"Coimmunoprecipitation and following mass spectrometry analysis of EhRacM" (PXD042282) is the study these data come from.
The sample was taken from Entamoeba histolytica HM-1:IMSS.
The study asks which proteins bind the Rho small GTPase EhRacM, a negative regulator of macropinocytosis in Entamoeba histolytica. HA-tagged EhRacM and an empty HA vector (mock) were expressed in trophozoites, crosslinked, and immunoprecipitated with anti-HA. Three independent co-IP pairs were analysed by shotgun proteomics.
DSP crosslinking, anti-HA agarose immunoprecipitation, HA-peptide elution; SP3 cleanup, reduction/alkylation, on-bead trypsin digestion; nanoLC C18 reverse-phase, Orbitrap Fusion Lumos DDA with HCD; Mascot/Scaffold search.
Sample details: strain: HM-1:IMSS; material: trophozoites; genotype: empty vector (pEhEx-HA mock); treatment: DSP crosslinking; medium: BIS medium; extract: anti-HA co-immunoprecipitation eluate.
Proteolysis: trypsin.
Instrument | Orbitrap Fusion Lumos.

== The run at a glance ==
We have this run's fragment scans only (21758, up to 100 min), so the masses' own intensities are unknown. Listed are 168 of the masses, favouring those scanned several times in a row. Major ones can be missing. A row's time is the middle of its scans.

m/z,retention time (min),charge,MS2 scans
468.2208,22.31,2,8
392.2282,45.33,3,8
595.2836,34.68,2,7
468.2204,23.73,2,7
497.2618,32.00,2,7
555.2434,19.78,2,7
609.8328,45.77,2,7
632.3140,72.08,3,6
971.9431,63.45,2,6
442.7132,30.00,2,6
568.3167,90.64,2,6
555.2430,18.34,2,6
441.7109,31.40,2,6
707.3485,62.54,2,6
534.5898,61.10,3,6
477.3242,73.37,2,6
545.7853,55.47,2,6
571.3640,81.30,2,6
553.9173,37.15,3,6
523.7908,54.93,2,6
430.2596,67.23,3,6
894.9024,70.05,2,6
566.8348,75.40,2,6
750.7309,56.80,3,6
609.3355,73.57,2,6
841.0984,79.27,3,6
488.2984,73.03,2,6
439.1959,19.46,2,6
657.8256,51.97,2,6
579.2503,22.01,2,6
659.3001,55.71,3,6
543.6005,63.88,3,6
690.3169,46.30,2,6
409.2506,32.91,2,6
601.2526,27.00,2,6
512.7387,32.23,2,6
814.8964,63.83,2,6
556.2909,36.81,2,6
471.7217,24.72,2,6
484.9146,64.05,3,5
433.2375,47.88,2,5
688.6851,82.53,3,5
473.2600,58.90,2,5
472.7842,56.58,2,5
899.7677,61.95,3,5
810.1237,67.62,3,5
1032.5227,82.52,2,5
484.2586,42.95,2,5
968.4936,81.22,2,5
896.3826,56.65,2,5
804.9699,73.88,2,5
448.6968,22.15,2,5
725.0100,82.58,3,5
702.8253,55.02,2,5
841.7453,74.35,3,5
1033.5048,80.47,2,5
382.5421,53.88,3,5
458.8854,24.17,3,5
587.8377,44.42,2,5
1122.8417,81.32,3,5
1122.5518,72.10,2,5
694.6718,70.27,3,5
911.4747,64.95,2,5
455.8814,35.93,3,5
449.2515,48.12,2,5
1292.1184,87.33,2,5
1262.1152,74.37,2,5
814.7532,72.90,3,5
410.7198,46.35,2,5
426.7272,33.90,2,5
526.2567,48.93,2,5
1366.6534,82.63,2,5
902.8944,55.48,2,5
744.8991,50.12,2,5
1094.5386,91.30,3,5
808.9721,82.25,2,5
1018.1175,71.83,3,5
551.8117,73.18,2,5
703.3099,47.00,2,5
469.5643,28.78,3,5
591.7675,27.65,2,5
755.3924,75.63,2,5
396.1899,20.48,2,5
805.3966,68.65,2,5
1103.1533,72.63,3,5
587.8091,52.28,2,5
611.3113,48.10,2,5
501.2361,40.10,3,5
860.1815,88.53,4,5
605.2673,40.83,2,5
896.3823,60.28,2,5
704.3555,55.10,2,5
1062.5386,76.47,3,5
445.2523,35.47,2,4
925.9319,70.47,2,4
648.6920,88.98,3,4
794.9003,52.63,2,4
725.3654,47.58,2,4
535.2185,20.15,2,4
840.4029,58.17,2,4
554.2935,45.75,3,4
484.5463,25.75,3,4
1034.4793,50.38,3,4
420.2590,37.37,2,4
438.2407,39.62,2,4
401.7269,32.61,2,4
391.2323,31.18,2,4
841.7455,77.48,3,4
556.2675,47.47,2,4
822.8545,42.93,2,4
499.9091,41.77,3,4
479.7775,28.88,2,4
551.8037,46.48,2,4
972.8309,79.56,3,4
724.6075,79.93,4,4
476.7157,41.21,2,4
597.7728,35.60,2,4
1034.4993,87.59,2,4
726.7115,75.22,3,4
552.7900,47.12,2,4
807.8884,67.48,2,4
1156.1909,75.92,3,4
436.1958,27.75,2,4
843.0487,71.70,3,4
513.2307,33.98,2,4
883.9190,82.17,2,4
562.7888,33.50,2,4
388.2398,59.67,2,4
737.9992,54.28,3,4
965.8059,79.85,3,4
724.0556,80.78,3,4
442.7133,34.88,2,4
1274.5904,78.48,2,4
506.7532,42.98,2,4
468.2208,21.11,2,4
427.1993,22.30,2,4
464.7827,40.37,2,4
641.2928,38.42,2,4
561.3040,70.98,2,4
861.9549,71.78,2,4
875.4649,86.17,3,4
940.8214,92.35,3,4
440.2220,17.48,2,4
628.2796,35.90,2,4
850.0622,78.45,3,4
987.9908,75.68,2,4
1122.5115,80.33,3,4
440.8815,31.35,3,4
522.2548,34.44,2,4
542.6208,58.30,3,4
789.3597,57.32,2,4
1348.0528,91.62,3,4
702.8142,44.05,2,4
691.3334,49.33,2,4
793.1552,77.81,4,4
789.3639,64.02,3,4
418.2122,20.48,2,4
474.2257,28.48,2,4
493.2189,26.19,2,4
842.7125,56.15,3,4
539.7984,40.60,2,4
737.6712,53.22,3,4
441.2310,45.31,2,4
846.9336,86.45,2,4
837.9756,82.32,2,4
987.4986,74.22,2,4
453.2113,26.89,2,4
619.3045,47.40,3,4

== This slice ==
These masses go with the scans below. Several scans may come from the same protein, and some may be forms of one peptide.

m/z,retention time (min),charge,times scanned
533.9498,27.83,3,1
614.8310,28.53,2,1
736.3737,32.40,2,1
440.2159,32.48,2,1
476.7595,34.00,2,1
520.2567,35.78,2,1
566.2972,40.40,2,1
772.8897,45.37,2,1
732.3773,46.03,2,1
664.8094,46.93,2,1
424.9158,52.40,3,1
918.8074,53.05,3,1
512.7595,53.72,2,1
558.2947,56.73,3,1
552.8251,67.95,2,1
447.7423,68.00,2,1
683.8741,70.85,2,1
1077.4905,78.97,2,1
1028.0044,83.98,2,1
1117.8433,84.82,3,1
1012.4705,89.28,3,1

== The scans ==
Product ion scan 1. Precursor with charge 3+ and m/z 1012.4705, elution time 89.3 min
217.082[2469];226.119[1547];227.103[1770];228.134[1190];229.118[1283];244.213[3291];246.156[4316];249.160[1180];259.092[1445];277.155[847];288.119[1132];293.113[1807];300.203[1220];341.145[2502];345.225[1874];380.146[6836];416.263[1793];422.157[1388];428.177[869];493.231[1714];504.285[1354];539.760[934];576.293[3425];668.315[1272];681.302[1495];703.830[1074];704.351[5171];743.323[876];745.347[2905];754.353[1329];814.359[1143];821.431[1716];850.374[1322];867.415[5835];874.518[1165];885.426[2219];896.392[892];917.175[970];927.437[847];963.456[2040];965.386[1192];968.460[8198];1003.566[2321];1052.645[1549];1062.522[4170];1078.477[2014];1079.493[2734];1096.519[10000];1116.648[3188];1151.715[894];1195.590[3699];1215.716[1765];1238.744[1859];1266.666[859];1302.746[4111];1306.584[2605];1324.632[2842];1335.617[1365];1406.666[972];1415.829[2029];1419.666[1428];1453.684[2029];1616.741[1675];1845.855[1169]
Top hit: TDYIADGNDILDLYEEVQTYQC[Carbamidomethyl]AVAR (firm, 99%)
Protein: Vacuolar protein sorting 35, putative (EHI_041950, C4M4G0)
Labelled peaks: [(217.082, "b2"), (228.134, "int. VQ"), (229.118, "int. DI"), (246.156, "y2"), (249.160, "int. YI-CO"), (259.092, "int. EE"), (277.155, "int. YI"), (293.113, "int. YE"), (345.225, "y3"), (380.146, "b3"), (416.263, "y4"), (422.157, "int. YEE"), (493.231, "b4"), (539.760, "y9-H2O++"), (576.293, "y5"), (704.351, "y6"), (867.415, "y7"), (965.386, "b9"), (968.460, "y8"), (1078.477, "b10"), (1079.493, "y9-NH3"), (1096.519, "y9"), (1195.590, "y10"), (1306.584, "b12"), (1324.632, "y11"), (1419.666, "b13"), (1453.684, "y12"), (1616.741, "y13")]

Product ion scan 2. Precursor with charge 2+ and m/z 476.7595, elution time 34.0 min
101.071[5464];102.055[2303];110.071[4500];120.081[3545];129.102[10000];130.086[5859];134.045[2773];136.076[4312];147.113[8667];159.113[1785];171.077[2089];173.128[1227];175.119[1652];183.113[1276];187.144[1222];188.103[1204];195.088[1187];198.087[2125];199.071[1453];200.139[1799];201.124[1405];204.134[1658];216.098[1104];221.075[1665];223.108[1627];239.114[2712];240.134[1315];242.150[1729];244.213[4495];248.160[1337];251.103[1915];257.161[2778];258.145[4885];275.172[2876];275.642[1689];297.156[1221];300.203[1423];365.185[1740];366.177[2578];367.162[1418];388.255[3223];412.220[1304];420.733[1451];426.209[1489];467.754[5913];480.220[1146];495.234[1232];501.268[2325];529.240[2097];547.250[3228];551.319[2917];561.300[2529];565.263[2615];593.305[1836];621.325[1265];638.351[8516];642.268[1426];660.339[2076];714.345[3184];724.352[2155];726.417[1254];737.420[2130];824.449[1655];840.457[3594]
Top hit: QSVSYLQK (firm, 99%)
Protein: Vacuolar protein sorting 35, putative (EHI_041950, C4M4G0)
Labelled peaks: [(101.071, "a1"), (129.102, "y1-H2O"), (130.086, "y1-NH3"), (136.076, "immonium Y"), (147.113, "y1"), (188.103, "a2"), (198.087, "b2-H2O"), (199.071, "b2-NH3"), (216.098, "b2"), (223.108, "int. SY-CO"), (242.150, "int. LQ"), (251.103, "int. SY"), (257.161, "y2-H2O"), (258.145, "y2-NH3"), (275.172, "y2"), (297.156, "b3-H2O"), (388.255, "y3"), (467.754, "prec-H2O++"), (547.250, "b5-H2O"), (551.319, "y4"), (565.263, "b5"), (621.325, "y5-NH3"), (638.351, "y5"), (660.339, "b6-H2O"), (737.420, "y6"), (824.449, "y7")]

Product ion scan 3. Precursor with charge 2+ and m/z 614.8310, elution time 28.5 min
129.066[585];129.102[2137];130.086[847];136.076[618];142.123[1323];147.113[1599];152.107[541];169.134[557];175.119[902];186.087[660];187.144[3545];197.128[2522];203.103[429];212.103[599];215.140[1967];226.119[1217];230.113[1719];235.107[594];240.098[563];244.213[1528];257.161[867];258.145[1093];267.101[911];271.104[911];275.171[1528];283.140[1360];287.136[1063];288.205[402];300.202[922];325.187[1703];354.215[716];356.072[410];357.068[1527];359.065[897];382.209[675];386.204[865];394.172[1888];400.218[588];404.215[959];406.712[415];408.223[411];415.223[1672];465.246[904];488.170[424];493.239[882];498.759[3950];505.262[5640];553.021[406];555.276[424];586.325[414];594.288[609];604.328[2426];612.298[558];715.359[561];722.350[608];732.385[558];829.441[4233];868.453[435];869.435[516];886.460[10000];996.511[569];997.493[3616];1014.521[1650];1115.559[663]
Top hit: LTQGPQVTEQK (firm, 99%)
Protein: Vacuolar protein sorting 35, putative (EHI_041950, C4M4G0)
Labelled peaks: [(129.102, "y1-H2O"), (130.086, "y1-NH3"), (147.113, "y1"), (186.087, "int. QG"), (187.144, "a2"), (197.128, "b2-H2O"), (212.103, "int. TQ-H2O"), (215.140, "b2"), (226.119, "int. PQ"), (230.113, "int. TQ"), (257.161, "y2-H2O"), (258.145, "y2-NH3"), (275.171, "y2"), (283.140, "int. QGP"), (287.136, "int. TQG"), (325.187, "b3-H2O"), (382.209, "b4-H2O"), (386.204, "y3-H2O"), (400.218, "b4"), (404.215, "y3"), (406.712, "y7-NH3++"), (415.223, "y7++"), (498.759, "y9-H2O++"), (505.262, "y4"), (555.276, "int. PQVTE"), (586.325, "y5-H2O"), (604.328, "y5"), (715.359, "y6-NH3"), (732.385, "y6"), (829.441, "y7"), (868.453, "y8-H2O"), (869.435, "y8-NH3"), (886.460, "y8"), (996.511, "y9-H2O"), (997.493, "y9-NH3"), (1014.521, "y9"), (1115.559, "y10")]

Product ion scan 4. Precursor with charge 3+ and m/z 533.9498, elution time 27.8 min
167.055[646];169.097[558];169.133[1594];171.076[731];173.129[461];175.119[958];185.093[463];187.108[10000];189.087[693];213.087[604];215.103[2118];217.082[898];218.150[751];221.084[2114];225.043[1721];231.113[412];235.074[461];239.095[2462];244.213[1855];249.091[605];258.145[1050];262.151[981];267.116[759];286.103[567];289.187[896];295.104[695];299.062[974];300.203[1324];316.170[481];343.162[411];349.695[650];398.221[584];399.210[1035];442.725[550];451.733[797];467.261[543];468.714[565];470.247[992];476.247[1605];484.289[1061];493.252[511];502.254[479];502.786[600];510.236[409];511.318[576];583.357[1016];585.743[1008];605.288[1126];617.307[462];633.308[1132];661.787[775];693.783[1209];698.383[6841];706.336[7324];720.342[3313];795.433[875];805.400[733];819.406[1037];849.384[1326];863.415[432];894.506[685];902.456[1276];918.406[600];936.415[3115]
Top hit: KVQQVDPVTESNQK (firm, 99%)
Protein: Vacuolar protein sorting 35, putative (EHI_041950, C4M4G0)
Labelled peaks: [(258.145, "y2-NH3"), (343.162, "int. QVD"), (349.695, "b6++"), (398.221, "b7++"), (442.725, "y8-H2O++"), (451.733, "y8++"), (467.261, "b4-NH3"), (476.247, "y4"), (484.289, "b4"), (583.357, "b5"), (605.288, "y5"), (698.383, "b6"), (706.336, "y6"), (795.433, "b7"), (805.400, "y7"), (894.506, "b8"), (902.456, "y8")]
Probably mixed in: DVTDSM[Oxidation]SESYAHSR [z=3] - y1 175.119, b2 215.103, y2 262.151, y3 399.210, y4 470.247, y5 633.308, y6 720.342, y7 849.384, y8 936.415

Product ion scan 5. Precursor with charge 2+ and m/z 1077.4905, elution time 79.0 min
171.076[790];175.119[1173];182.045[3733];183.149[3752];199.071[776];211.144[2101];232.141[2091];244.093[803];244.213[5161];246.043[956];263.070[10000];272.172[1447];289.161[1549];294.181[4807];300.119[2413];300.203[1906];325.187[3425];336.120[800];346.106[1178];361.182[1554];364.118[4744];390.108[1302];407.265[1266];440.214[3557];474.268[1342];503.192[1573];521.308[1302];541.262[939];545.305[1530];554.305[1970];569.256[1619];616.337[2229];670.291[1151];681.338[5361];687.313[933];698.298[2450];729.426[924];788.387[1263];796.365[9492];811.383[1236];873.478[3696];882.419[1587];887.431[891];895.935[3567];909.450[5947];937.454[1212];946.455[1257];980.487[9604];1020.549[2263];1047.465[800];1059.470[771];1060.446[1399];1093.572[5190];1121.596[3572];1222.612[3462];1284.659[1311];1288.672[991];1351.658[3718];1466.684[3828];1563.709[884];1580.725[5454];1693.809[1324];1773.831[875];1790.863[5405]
Top hit: DM[Oxidation]TPLNDEELAIDC[Carbamidomethyl]NLFK (firm, 99%)
Protein: Vacuolar protein sorting 35, putative (EHI_041950, C4M4G0)
Labelled peaks: [(183.149, "int. PL-CO"), (199.071, "b2-CH4SO"), (211.144, "int. PL"), (263.070, "b2"), (294.181, "y2"), (300.119, "b3-CH4SO"), (325.187, "int. PLN"), (336.120, "a3"), (346.106, "b3-H2O"), (364.118, "b3"), (390.108, "int. DC[Carbamidomethyl]N"), (407.265, "y3"), (440.214, "int. PLND"), (503.192, "int. IDC[Carbamidomethyl]N"), (521.308, "y4"), (569.256, "int. PLNDE"), (670.291, "b6-H2O"), (681.338, "y5"), (698.298, "int. PLNDEE"), (796.365, "y6"), (895.935, "y15++"), (909.450, "y7"), (937.454, "y16-H2O++"), (946.455, "y16++"), (980.487, "y8"), (1093.572, "y9"), (1222.612, "y10"), (1351.658, "y11"), (1466.684, "y12"), (1563.709, "y13-NH3"), (1580.725, "y13"), (1693.809, "y14"), (1773.831, "y15-NH3"), (1790.863, "y15")]

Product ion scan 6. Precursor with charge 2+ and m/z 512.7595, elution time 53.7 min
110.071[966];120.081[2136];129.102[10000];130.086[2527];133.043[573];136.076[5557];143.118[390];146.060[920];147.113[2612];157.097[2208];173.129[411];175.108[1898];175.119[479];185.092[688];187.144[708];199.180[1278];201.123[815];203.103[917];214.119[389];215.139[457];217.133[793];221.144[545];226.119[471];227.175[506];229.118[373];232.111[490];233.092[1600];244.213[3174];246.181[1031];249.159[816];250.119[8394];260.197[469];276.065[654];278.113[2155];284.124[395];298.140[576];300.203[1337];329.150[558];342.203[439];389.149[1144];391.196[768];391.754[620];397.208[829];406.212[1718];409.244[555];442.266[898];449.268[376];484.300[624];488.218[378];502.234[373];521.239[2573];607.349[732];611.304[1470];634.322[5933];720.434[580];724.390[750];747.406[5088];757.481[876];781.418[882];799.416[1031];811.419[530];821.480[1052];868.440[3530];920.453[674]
Top hit: NYILDC[Carbamidomethyl]VK (firm, 99%)
Protein: Vacuolar protein sorting 35, putative (EHI_041950, C4M4G0)
Labelled peaks: [(129.102, "y1-H2O"), (130.086, "y1-NH3"), (133.043, "immonium C(cam)"), (136.076, "immonium Y"), (147.113, "y1"), (199.180, "int. IL-CO"), (201.123, "int. LD-CO"), (227.175, "int. IL"), (229.118, "int. LD"), (246.181, "y2"), (250.119, "a2"), (276.065, "int. DC[Carbamidomethyl]"), (278.113, "b2"), (342.203, "int. ILD"), (389.149, "int. LDC[Carbamidomethyl]"), (391.196, "b3"), (406.212, "y3"), (488.218, "int. LDC[Carbamidomethyl]V"), (502.234, "int. ILDC[Carbamidomethyl]"), (521.239, "y4"), (634.322, "y5"), (747.406, "y6")]

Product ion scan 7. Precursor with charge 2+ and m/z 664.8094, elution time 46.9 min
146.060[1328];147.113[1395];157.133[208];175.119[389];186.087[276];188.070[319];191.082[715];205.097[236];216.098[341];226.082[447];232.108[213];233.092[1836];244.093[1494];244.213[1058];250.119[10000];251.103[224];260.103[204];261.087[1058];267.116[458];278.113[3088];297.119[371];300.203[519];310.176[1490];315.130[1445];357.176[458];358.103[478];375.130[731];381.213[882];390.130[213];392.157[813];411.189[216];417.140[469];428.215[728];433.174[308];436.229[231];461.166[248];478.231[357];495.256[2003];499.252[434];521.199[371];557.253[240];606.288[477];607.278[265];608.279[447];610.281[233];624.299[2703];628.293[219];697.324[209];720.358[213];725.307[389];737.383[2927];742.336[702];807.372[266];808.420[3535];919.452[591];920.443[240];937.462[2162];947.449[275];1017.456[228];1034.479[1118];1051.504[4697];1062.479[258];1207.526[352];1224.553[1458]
Top hit: NYNEALENAYK (firm, 99%)
Protein: Vacuolar protein sorting 35, putative (EHI_041950, C4M4G0)
Labelled peaks: [(147.113, "y1"), (186.087, "int. NA"), (216.098, "int. NE-CO"), (226.082, "int. NE-H2O"), (244.093, "int. NE"), (250.119, "a2"), (260.103, "b2-H2O"), (261.087, "b2-NH3"), (278.113, "b2"), (297.119, "int. NEA-H2O"), (310.176, "y2"), (315.130, "int. NEA"), (357.176, "int. LEN"), (375.130, "b3-NH3"), (381.213, "y3"), (392.157, "b3"), (428.215, "int. NEAL"), (478.231, "y4-NH3"), (495.256, "y4"), (521.199, "b4"), (606.288, "y5-H2O"), (607.278, "y5-NH3"), (624.299, "y5"), (720.358, "y6-NH3"), (737.383, "y6"), (808.420, "y7"), (919.452, "y8-H2O"), (920.443, "y8-NH3"), (937.462, "y8"), (1034.479, "y9-NH3"), (1051.504, "y9")]

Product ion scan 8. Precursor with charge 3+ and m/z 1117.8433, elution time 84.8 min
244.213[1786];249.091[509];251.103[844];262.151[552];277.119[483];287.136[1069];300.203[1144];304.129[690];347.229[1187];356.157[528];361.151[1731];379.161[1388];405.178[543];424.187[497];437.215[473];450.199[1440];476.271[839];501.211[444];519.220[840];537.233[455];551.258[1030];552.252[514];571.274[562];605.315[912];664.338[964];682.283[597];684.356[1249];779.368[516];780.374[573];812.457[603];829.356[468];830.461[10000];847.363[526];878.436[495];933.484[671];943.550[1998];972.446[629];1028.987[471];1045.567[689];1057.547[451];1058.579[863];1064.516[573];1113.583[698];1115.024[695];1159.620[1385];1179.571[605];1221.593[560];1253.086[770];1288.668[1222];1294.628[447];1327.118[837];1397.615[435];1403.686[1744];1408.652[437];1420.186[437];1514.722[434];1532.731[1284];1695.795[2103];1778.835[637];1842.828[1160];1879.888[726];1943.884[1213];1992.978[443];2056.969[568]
Top hit: YSQASYFFETALTM[Oxidation]YEDETDIPKEESLK (firm, 99%)
Protein: Vacuolar protein sorting 35, putative (EHI_041950, C4M4G0)
Labelled peaks: [(249.091, "int. TM[Oxidation]"), (251.103, "b2"), (277.119, "int. FE"), (287.136, "int. SQA"), (347.229, "y3"), (361.151, "b3-H2O"), (379.161, "b3"), (424.187, "int. FFE"), (450.199, "b4"), (476.271, "y4"), (519.220, "b5-H2O"), (537.233, "b5"), (571.274, "int. PKEES"), (605.315, "y5"), (682.283, "b6-H2O"), (684.356, "int. PKEESL"), (812.457, "y7-H2O"), (829.356, "b7-H2O"), (830.461, "y7"), (847.363, "b7"), (943.550, "y8"), (972.446, "y16++"), (1028.987, "y17++"), (1058.579, "y9"), (1064.516, "y18++"), (1115.024, "y19++"), (1159.620, "y10"), (1253.086, "y21++"), (1288.668, "y11"), (1403.686, "y12"), (1408.652, "b12"), (1514.722, "y13-H2O"), (1532.731, "y13"), (1695.795, "y14"), (1778.835, "y15-CH4SO"), (1842.828, "y15"), (1879.888, "y16-CH4SO"), (1943.884, "y16"), (1992.978, "y17-CH4SO"), (2056.969, "y17")]

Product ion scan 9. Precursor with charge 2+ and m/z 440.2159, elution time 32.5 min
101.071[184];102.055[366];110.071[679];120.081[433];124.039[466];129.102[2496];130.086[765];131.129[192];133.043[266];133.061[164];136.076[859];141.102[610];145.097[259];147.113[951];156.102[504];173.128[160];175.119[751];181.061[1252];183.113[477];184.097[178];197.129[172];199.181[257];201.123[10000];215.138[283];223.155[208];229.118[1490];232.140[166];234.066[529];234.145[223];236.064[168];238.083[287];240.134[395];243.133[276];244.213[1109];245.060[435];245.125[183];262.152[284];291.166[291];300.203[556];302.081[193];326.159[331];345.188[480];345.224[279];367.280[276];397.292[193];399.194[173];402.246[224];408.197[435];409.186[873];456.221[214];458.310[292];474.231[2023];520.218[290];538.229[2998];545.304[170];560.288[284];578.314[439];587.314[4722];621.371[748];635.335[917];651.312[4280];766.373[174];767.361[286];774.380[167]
Top hit: DIIEM[Oxidation]SR (firm, 99%)
Protein: Vacuolar protein sorting 35, putative (EHI_041950, C4M4G0)
Labelled peaks: [(102.055, "immonium E"), (175.119, "y1"), (201.123, "a2"), (215.138, "int. IE-CO"), (229.118, "b2"), (243.133, "int. IE"), (245.125, "y2-NH3"), (262.152, "y2"), (326.159, "y5++"), (345.188, "y3-CH4SO"), (409.186, "y3"), (474.231, "y4-CH4SO"), (520.218, "y4-H2O"), (538.229, "y4"), (587.314, "y5-CH4SO"), (651.312, "y5")]

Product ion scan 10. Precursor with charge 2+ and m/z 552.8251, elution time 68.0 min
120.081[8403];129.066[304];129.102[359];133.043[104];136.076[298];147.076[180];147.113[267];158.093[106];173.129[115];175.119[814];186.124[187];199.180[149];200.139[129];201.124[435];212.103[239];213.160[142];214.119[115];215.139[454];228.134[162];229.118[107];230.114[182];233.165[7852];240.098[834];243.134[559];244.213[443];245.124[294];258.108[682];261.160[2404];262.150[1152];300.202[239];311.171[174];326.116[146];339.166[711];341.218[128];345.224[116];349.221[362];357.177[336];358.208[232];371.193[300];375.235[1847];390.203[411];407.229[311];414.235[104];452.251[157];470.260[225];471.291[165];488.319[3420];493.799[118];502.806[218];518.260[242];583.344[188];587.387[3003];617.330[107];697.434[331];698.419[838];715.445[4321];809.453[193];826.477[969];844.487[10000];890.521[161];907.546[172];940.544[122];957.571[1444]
Top hit: FLEQVLLSR (firm, 99%)
Protein: Vacuolar protein sorting 35, putative (EHI_041950, C4M4G0)
Labelled peaks: [(120.081, "immonium F"), (158.093, "y1-NH3"), (173.129, "int. LS-CO"), (175.119, "y1"), (200.139, "int. QV-CO"), (201.124, "int. LS"), (213.160, "int. VL"), (215.139, "int. LE-CO"), (228.134, "int. QV"), (230.114, "int. EQ-CO"), (233.165, "a2"), (240.098, "int. EQ-H2O"), (243.134, "int. LE"), (245.124, "y2-NH3"), (258.108, "int. EQ"), (261.160, "b2"), (262.150, "y2"), (339.166, "int. EQV-H2O"), (341.218, "int. QVL"), (349.221, "y6-H2O++"), (357.177, "int. EQV"), (358.208, "y3-NH3"), (371.193, "int. LEQ"), (375.235, "y3"), (390.203, "b3"), (414.235, "y7-NH3++"), (470.260, "int. LEQV"), (471.291, "y4-NH3"), (488.319, "y4"), (518.260, "b4"), (587.387, "y5"), (617.330, "b5"), (697.434, "y6-H2O"), (698.419, "y6-NH3"), (715.445, "y6"), (826.477, "b7-NH3"), (844.487, "y7"), (940.544, "y8-NH3"), (957.571, "y8")]

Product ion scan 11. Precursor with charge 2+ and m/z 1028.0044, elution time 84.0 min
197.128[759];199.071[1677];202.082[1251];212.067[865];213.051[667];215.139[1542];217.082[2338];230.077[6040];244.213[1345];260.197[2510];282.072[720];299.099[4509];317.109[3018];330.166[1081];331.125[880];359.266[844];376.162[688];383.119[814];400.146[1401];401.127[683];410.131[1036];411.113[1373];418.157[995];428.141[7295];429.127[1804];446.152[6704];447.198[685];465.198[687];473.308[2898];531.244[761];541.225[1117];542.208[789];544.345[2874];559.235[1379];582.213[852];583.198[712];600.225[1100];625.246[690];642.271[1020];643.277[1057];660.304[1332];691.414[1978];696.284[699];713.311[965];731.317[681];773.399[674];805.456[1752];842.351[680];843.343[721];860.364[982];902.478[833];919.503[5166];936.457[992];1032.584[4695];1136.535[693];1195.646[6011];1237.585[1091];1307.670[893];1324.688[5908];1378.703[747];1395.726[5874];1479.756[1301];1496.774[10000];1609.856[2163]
Top hit: DNSEITAEYINNFANVIK (firm, 99%)
Protein: Vacuolar protein sorting 35, putative (EHI_041950, C4M4G0)
Labelled peaks: [(197.128, "int. IT-H2O"), (199.071, "int. SE-H2O"), (202.082, "a2"), (212.067, "b2-H2O"), (213.051, "b2-NH3"), (215.139, "int. IT"), (217.082, "int. SE"), (230.077, "b2"), (260.197, "y2"), (299.099, "b3-H2O"), (317.109, "b3"), (330.166, "int. SEI"), (331.125, "int. NSE"), (359.266, "y3"), (376.162, "int. NNF"), (418.157, "a4"), (428.141, "b4-H2O"), (429.127, "b4-NH3"), (446.152, "b4"), (447.198, "int. NNFA"), (465.198, "int. TAEY"), (473.308, "y4"), (531.244, "a5"), (541.225, "b5-H2O"), (542.208, "b5-NH3"), (544.345, "y5"), (559.235, "b5"), (642.271, "b6-H2O"), (691.414, "y6"), (713.311, "b7-H2O"), (731.317, "b7"), (805.456, "y7"), (842.351, "b8-H2O"), (843.343, "b8-NH3"), (860.364, "b8"), (902.478, "y8-NH3"), (919.503, "y8"), (1032.584, "y9"), (1195.646, "y10"), (1307.670, "y11-NH3"), (1324.688, "y11"), (1378.703, "y12-NH3"), (1395.726, "y12"), (1479.756, "y13-NH3"), (1496.774, "y13"), (1609.856, "y14")]

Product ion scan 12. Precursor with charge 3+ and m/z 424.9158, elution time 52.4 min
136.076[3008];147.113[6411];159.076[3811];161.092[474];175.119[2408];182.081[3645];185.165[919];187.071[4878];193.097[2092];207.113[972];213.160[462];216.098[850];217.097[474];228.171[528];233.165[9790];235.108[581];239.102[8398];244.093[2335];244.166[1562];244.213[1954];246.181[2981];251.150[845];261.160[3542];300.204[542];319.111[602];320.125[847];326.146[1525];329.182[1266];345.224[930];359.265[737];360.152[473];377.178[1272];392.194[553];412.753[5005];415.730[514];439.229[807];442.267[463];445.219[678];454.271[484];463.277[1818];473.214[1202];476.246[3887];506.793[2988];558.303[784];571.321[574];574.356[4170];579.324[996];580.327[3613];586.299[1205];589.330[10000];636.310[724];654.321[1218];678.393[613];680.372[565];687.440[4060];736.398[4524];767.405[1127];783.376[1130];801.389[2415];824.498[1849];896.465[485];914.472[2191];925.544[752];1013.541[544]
Top hit: IFSTHISQIVK (firm, 99%)
Protein: Vacuolar protein sorting 35, putative (EHI_041950, C4M4G0)
Labelled peaks: [(147.113, "y1"), (185.165, "int. IV-CO"), (207.113, "int. FS-CO"), (213.160, "int. IV"), (216.098, "int. SQ"), (217.097, "int. FS-H2O"), (228.171, "y2-H2O"), (233.165, "a2"), (235.108, "int. FS"), (244.166, "y4++"), (246.181, "y2"), (251.150, "int. HI"), (261.160, "b2"), (326.146, "int. STH"), (329.182, "int. ISQ"), (359.265, "y3"), (412.753, "y7++"), (439.229, "int. STHI"), (442.267, "int. ISQI"), (454.271, "y8-H2O++"), (463.277, "y8++"), (473.214, "int. FSTH"), (506.793, "y9++"), (558.303, "a5"), (571.321, "y10-H2O++"), (574.356, "y5"), (580.327, "y10++"), (586.299, "b5"), (687.440, "y6"), (824.498, "y7"), (896.465, "b8-H2O"), (914.472, "b8"), (925.544, "y8")]

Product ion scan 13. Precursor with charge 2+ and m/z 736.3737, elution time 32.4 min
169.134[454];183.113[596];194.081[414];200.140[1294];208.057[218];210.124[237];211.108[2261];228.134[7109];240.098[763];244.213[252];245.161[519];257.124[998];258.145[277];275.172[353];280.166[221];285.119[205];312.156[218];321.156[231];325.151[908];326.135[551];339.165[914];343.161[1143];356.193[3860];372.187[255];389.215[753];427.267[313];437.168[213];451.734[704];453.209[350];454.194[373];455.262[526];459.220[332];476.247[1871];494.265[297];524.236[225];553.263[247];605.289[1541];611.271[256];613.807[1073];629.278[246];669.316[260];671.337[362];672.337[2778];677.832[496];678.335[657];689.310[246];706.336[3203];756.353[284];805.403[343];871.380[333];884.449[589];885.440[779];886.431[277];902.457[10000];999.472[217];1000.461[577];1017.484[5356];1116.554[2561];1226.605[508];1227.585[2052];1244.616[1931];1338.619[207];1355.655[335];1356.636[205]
Relative to scan 4, this peptide measures about 128.09 Da lighter. Shared peaks include that scan's y4, y5, y6, y7, y8 and y8++. Moved by the same mass: that scan's b4 to 356.193 (b3 here), b5 to 455.262 (b4 here).
Top hit: VQQVDPVTESNQK (firm, 99%)
Protein: Vacuolar protein sorting 35, putative (EHI_041950, C4M4G0)
Labelled peaks: [(200.140, "a2"), (210.124, "b2-H2O"), (211.108, "b2-NH3"), (228.134, "b2"), (257.124, "int. QQ"), (258.145, "y2-NH3"), (275.172, "y2"), (312.156, "int. VDP"), (339.165, "b3-NH3"), (343.161, "int. QVD"), (356.193, "b3"), (372.187, "y3-NH3"), (389.215, "y3"), (427.267, "a4"), (451.734, "y8++"), (455.262, "b4"), (459.220, "y4-NH3"), (476.247, "y4"), (553.263, "b5-NH3"), (605.289, "y5"), (613.807, "y11-H2O++"), (677.832, "y12-H2O++"), (678.335, "y12-H2O++ isotope"), (689.310, "y6-NH3"), (706.336, "y6"), (805.403, "y7"), (884.449, "y8-H2O"), (885.440, "y8-NH3"), (902.457, "y8"), (999.472, "y9-H2O"), (1000.461, "y9-NH3"), (1017.484, "y9"), (1116.554, "y10"), (1226.605, "y11-H2O"), (1227.585, "y11-NH3"), (1244.616, "y11"), (1355.655, "y12-NH3")]

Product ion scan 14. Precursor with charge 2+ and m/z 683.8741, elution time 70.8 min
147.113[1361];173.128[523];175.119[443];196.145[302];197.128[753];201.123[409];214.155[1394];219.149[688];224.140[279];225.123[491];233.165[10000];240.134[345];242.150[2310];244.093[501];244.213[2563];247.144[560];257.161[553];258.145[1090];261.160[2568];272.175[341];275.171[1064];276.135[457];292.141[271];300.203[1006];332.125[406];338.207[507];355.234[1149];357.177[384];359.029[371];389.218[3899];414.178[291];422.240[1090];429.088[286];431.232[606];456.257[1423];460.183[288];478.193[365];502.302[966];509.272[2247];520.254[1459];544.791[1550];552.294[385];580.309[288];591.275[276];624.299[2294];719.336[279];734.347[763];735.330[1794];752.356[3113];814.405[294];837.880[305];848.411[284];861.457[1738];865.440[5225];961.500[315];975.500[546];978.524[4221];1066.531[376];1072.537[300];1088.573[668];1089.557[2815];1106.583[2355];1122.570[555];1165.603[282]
Top hit: FIQLLQDSFQK (firm, 99%)
Protein: Vacuolar protein sorting 35, putative (EHI_041950, C4M4G0)
Labelled peaks: [(147.113, "y1"), (214.155, "int. IQ-CO"), (233.165, "a2"), (242.150, "int. IQ"), (244.093, "int. QD"), (257.161, "y2-H2O"), (258.145, "y2-NH3"), (261.160, "b2"), (275.171, "y2"), (276.135, "int. FQ"), (355.234, "int. IQL"), (357.177, "int. LQD"), (389.218, "b3"), (422.240, "y3"), (478.193, "int. QDSF"), (502.302, "b4"), (509.272, "y4"), (544.791, "y9-H2O++"), (624.299, "y5"), (734.347, "y6-H2O"), (735.330, "y6-NH3"), (752.356, "y6"), (848.411, "y7-NH3"), (865.440, "y7"), (961.500, "y8-NH3"), (978.524, "y8"), (1088.573, "y9-H2O"), (1089.557, "y9-NH3"), (1106.583, "y9")]

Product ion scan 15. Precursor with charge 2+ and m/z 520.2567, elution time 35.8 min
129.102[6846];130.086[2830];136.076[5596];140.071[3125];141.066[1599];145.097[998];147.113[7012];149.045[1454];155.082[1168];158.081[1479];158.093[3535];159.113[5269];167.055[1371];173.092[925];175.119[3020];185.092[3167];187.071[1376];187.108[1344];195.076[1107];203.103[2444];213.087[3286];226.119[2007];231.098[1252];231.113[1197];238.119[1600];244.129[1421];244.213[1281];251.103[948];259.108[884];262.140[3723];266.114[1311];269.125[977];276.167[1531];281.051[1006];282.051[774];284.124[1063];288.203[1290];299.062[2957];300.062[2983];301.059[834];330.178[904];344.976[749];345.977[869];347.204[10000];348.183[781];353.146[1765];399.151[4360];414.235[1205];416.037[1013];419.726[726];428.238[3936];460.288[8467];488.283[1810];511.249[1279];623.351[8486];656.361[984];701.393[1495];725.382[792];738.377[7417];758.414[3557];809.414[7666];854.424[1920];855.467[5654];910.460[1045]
Top hit: ETADYIATR (firm, 99%)
Protein: Vacuolar protein sorting 35, putative (EHI_041950, C4M4G0)
Labelled peaks: [(136.076, "immonium Y"), (145.097, "int. TA-CO"), (155.082, "int. TA-H2O"), (158.093, "y1-NH3"), (173.092, "int. TA"), (175.119, "y1"), (187.071, "int. AD"), (203.103, "a2"), (213.087, "b2-H2O"), (231.098, "b2"), (276.167, "y2"), (284.124, "b3-H2O"), (330.178, "y3-NH3"), (347.204, "y3"), (399.151, "b4-H2O"), (460.288, "y4"), (511.249, "prec-H2O++"), (623.351, "y5"), (738.377, "y6"), (809.414, "y7"), (910.460, "y8")]
Probably mixed in: NAPGNVAEIR [z=2] - y2 288.203, y4 488.283, y6 701.393, y7 758.414, y8 855.467

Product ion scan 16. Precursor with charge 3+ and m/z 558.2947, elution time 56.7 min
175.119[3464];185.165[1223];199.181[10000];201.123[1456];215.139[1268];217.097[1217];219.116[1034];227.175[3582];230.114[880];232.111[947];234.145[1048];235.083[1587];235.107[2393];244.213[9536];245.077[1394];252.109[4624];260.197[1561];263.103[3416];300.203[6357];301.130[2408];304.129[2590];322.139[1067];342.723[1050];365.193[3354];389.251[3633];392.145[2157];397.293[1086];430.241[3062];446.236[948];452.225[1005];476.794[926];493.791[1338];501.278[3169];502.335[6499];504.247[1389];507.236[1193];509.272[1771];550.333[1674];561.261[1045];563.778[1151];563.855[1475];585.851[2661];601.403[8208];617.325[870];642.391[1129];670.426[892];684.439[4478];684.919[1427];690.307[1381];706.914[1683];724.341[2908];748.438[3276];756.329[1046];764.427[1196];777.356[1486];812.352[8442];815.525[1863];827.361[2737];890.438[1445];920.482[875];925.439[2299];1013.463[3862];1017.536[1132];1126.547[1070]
Top hit: NHISSTGDIM[Oxidation]VLTIR (firm, 99%)
Protein: Vacuolar protein sorting 35, putative (EHI_041950, C4M4G0)
Labelled peaks: [(175.119, "y1"), (235.083, "b2-NH3"), (252.109, "b2"), (365.193, "b3"), (389.251, "y3"), (452.225, "b4"), (502.335, "y4"), (601.403, "y5"), (684.439, "y6-CH4SO"), (748.438, "y6"), (812.352, "b8"), (925.439, "b9")]

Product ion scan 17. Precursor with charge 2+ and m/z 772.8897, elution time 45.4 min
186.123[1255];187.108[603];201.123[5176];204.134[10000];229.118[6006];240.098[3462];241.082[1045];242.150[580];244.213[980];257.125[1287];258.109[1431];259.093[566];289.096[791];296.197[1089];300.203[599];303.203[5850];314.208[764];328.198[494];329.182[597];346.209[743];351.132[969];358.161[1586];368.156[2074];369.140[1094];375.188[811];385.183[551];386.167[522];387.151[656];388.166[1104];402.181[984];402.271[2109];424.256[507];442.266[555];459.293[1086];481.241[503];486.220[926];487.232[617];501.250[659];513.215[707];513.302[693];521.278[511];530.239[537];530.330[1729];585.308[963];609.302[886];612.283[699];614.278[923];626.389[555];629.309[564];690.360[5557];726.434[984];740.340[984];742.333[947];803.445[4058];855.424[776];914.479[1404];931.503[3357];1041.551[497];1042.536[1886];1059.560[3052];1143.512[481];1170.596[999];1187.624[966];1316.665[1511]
Top hit: VEEQQQLC[Carbamidomethyl]QVVGK (firm, 99%)
Protein: Vacuolar protein sorting 35, putative (EHI_041950, C4M4G0)
Labelled peaks: [(186.123, "y2-H2O"), (187.108, "y2-NH3"), (201.123, "a2"), (204.134, "y2"), (229.118, "b2"), (240.098, "int. EQ-H2O"), (241.082, "int. EE-H2O"), (242.150, "int. QL"), (257.125, "int. QQ"), (258.109, "int. EQ"), (259.093, "int. EE"), (289.096, "int. C[Carbamidomethyl]Q"), (303.203, "y3"), (358.161, "b3"), (368.156, "int. EQQ-H2O"), (369.140, "int. EEQ-H2O"), (385.183, "int. QQQ"), (386.167, "int. EQQ"), (387.151, "int. EEQ"), (388.166, "int. C[Carbamidomethyl]QV"), (402.181, "int. QLC[Carbamidomethyl]"), (402.271, "y4"), (486.220, "b4"), (487.232, "int. C[Carbamidomethyl]QVV"), (501.250, "int. LC[Carbamidomethyl]QV"), (513.302, "y5-NH3"), (530.239, "int. QQLC[Carbamidomethyl]"), (530.330, "y5"), (614.278, "b5"), (690.360, "y6"), (742.333, "b6"), (803.445, "y7"), (855.424, "b7"), (914.479, "y8-NH3"), (931.503, "y8"), (1042.536, "y9-NH3"), (1059.560, "y9"), (1143.512, "b9"), (1170.596, "y10-NH3"), (1187.624, "y10"), (1316.665, "y11")]

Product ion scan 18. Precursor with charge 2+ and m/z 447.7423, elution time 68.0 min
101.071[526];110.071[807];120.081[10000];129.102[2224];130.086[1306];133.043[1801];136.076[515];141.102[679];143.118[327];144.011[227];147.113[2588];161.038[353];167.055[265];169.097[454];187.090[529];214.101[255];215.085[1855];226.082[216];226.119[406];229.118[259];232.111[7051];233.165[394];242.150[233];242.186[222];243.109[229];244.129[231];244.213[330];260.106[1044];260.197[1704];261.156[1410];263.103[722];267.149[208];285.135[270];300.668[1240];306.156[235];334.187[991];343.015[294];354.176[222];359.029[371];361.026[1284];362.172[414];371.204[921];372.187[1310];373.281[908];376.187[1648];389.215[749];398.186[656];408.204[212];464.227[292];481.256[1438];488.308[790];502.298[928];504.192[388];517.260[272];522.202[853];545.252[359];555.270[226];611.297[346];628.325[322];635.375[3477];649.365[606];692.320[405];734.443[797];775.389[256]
Top hit: C[Carbamidomethyl]VFDILK (firm, 99%)
Protein: Vacuolar protein sorting 35, putative (EHI_041950, C4M4G0)
Labelled peaks: [(120.081, "immonium F"), (129.102, "y1-H2O"), (130.086, "y1-NH3"), (133.043, "a1"), (147.113, "y1"), (229.118, "int. DI"), (232.111, "a2"), (242.186, "y2-H2O"), (260.106, "b2"), (260.197, "y2"), (263.103, "int. FD"), (362.172, "int. VFD"), (373.281, "y3"), (376.187, "int. FDI"), (488.308, "y4"), (504.192, "b4-H2O"), (522.202, "b4"), (635.375, "y5"), (734.443, "y6")]
Probably mixed in: M[Oxidation]IHFFFIQNK [z=3] - y2 261.156, y3 389.215, b3 398.186, y4 502.298, b4 545.252, y5 649.365, b5 692.320

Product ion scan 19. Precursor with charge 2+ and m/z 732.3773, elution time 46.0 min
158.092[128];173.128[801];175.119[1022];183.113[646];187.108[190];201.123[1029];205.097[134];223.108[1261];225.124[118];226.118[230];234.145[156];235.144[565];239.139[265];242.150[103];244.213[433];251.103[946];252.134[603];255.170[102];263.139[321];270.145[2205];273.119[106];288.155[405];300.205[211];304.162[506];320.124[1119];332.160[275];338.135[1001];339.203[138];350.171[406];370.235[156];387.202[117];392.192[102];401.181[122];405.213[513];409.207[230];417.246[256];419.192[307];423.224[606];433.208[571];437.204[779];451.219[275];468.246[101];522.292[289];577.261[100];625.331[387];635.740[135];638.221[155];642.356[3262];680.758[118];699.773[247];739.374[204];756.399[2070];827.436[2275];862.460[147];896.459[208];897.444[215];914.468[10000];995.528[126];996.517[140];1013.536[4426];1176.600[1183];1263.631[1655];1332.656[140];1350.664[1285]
Top hit: ISSYVSANPQIER (firm, 99%)
Protein: Vacuolar protein sorting 35, putative (EHI_041950, C4M4G0)
Labelled peaks: [(158.092, "y1-NH3"), (173.128, "a2"), (175.119, "y1"), (183.113, "b2-H2O"), (187.108, "int. VS"), (201.123, "b2"), (223.108, "int. SY-CO"), (226.118, "int. PQ"), (235.144, "int. YV-CO"), (242.150, "int. QI"), (251.103, "int. SY"), (263.139, "int. YV"), (270.145, "b3-H2O"), (273.119, "int. SAN"), (288.155, "b3"), (304.162, "y2"), (320.124, "int. SSY-H2O"), (332.160, "int. SYV-H2O"), (338.135, "int. SSY"), (339.203, "int. PQI"), (350.171, "int. SYV"), (405.213, "y7-H2O++"), (417.246, "y3"), (423.224, "a4"), (433.208, "b4-H2O"), (437.204, "int. SSYV"), (451.219, "b4"), (468.246, "int. PQIE"), (625.331, "y5-NH3"), (642.356, "y5"), (739.374, "y6-NH3"), (756.399, "y6"), (827.436, "y7"), (896.459, "y8-H2O"), (897.444, "y8-NH3"), (914.468, "y8"), (995.528, "y9-H2O"), (996.517, "y9-NH3"), (1013.536, "y9"), (1176.600, "y10"), (1263.631, "y11"), (1332.656, "y12-H2O"), (1350.664, "y12")]

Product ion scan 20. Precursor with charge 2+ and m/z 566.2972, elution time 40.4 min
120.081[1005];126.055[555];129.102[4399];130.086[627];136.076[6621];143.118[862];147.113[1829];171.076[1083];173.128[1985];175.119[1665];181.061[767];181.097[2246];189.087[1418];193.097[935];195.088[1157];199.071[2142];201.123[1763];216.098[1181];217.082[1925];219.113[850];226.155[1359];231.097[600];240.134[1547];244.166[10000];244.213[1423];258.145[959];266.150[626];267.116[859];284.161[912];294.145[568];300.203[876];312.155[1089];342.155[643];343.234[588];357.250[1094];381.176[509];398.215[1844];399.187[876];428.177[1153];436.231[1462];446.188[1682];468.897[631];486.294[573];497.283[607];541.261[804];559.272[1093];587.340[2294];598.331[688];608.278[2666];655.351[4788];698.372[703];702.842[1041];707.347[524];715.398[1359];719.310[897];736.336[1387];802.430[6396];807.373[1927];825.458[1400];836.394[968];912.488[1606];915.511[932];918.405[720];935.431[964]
Top hit: ESISQTEIPK (firm, 99%)
Protein: Vacuolar protein sorting 35, putative (EHI_041950, C4M4G0)
Labelled peaks: [(129.102, "y1-H2O"), (130.086, "y1-NH3"), (147.113, "y1"), (189.087, "a2"), (199.071, "b2-H2O"), (217.082, "b2"), (226.155, "y2-H2O"), (244.166, "y2"), (312.155, "b3-H2O"), (357.250, "y3"), (399.187, "b4-H2O"), (446.188, "int. SQTE"), (486.294, "y4"), (587.340, "y5"), (698.372, "y6-NH3"), (715.398, "y6"), (802.430, "y7"), (915.511, "y8")]

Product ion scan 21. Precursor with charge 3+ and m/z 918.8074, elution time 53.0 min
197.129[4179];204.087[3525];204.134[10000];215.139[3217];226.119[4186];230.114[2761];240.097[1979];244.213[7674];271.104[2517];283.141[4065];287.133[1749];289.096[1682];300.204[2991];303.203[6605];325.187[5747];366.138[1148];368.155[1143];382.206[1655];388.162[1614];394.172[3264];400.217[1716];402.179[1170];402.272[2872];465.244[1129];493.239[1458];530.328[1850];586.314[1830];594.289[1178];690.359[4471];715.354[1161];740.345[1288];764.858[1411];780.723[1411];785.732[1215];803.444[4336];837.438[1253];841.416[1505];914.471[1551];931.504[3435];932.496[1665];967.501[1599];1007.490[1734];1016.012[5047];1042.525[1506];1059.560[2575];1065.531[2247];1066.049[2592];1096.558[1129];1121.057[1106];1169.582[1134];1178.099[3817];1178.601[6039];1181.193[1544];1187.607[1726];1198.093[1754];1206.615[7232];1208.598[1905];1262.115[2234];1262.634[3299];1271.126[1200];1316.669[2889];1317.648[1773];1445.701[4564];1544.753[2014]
Relative to scan 17, this peptide measures about 1209.64 Da heavier. Recurring here: scan 17's y4, y5, y6, y7, y8, y9, y10 and y11.
Top hit: LTQGPQVTEQKVEEQQQLC[Carbamidomethyl]QVVGK (firm, 99%)
Protein: Vacuolar protein sorting 35, putative (EHI_041950, C4M4G0)
Labelled peaks: [(197.129, "b2-H2O"), (204.134, "y2"), (215.139, "b2"), (226.119, "int. PQ"), (230.114, "int. TQ"), (283.141, "int. QGP"), (287.133, "int. TQG"), (289.096, "int. C[Carbamidomethyl]Q"), (303.203, "y3"), (325.187, "b3-H2O"), (382.206, "b4-H2O"), (388.162, "int. C[Carbamidomethyl]QV"), (400.217, "b4"), (402.179, "int. QLC[Carbamidomethyl]"), (402.272, "y4"), (530.328, "y5"), (690.359, "y6"), (803.444, "y7"), (914.471, "y8-NH3"), (931.504, "y8"), (1007.490, "y17-NH3++"), (1016.012, "y17++"), (1042.525, "y9-NH3"), (1059.560, "y9"), (1065.531, "y18++"), (1121.057, "y19-NH3++"), (1169.582, "y20-NH3++"), (1178.099, "y20++"), (1178.601, "y20++ isotope"), (1187.607, "y10"), (1198.093, "y21-NH3++"), (1206.615, "y21++"), (1262.115, "y22-NH3++"), (1316.669, "y11"), (1445.701, "y12"), (1544.753, "y13")]

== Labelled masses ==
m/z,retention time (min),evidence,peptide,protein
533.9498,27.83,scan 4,KVQQVDPVTESNQK,"Vacuolar protein sorting 35, putative (C4M4G0)"
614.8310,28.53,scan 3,LTQGPQVTEQK,"Vacuolar protein sorting 35, putative (C4M4G0)"
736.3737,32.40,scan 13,VQQVDPVTESNQK,"Vacuolar protein sorting 35, putative (C4M4G0)"
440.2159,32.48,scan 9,DIIEM[Oxidation]SR,"Vacuolar protein sorting 35, putative (C4M4G0)"
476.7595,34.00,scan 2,QSVSYLQK,"Vacuolar protein sorting 35, putative (C4M4G0)"
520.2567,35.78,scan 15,ETADYIATR,"Vacuolar protein sorting 35, putative (C4M4G0)"
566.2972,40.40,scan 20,ESISQTEIPK,"Vacuolar protein sorting 35, putative (C4M4G0)"
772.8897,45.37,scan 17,VEEQQQLC[Carbamidomethyl]QVVGK,"Vacuolar protein sorting 35, putative (C4M4G0)"
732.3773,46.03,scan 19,ISSYVSANPQIER,"Vacuolar protein sorting 35, putative (C4M4G0)"
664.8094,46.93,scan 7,NYNEALENAYK,"Vacuolar protein sorting 35, putative (C4M4G0)"
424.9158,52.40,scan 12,IFSTHISQIVK,"Vacuolar protein sorting 35, putative (C4M4G0)"
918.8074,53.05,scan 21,LTQGPQVTEQKVEEQQQLC[Carbamidomethyl]QVVGK,"Vacuolar protein sorting 35, putative (C4M4G0)"
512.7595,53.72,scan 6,NYILDC[Carbamidomethyl]VK,"Vacuolar protein sorting 35, putative (C4M4G0)"
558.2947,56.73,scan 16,NHISSTGDIM[Oxidation]VLTIR,"Vacuolar protein sorting 35, putative (C4M4G0)"
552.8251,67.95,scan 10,FLEQVLLSR,"Vacuolar protein sorting 35, putative (C4M4G0)"
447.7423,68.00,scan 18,C[Carbamidomethyl]VFDILK,"Vacuolar protein sorting 35, putative (C4M4G0)"
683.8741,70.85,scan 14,FIQLLQDSFQK,"Vacuolar protein sorting 35, putative (C4M4G0)"
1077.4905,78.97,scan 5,DM[Oxidation]TPLNDEELAIDC[Carbamidomethyl]NLFK,"Vacuolar protein sorting 35, putative (C4M4G0)"
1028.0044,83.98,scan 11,DNSEITAEYINNFANVIK,"Vacuolar protein sorting 35, putative (C4M4G0)"
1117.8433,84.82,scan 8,YSQASYFFETALTM[Oxidation]YEDETDIPKEESLK,"Vacuolar protein sorting 35, putative (C4M4G0)"
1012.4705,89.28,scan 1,TDYIADGNDILDLYEEVQTYQC[Carbamidomethyl]AVAR,"Vacuolar protein sorting 35, putative (C4M4G0)"

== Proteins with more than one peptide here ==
- Scans 1, 2, 3, 4, 5, 6, 7, 8, 9, 10, 11, 12, 13, 14, 15, 16, 17, 18, 19, 20 and 21: 21 peptides of Vacuolar protein sorting 35, putative (EHI_041950, C4M4G0). These scans cover residues 4-17, 36-46, 81-106, 131-137, 150-157, 194-217, 241-249, 301-313, 320-330, 437-451, 462-479, 539-545, 571-598, 624-634, 655-662, 694-721 and 728-736 of its 746 residues.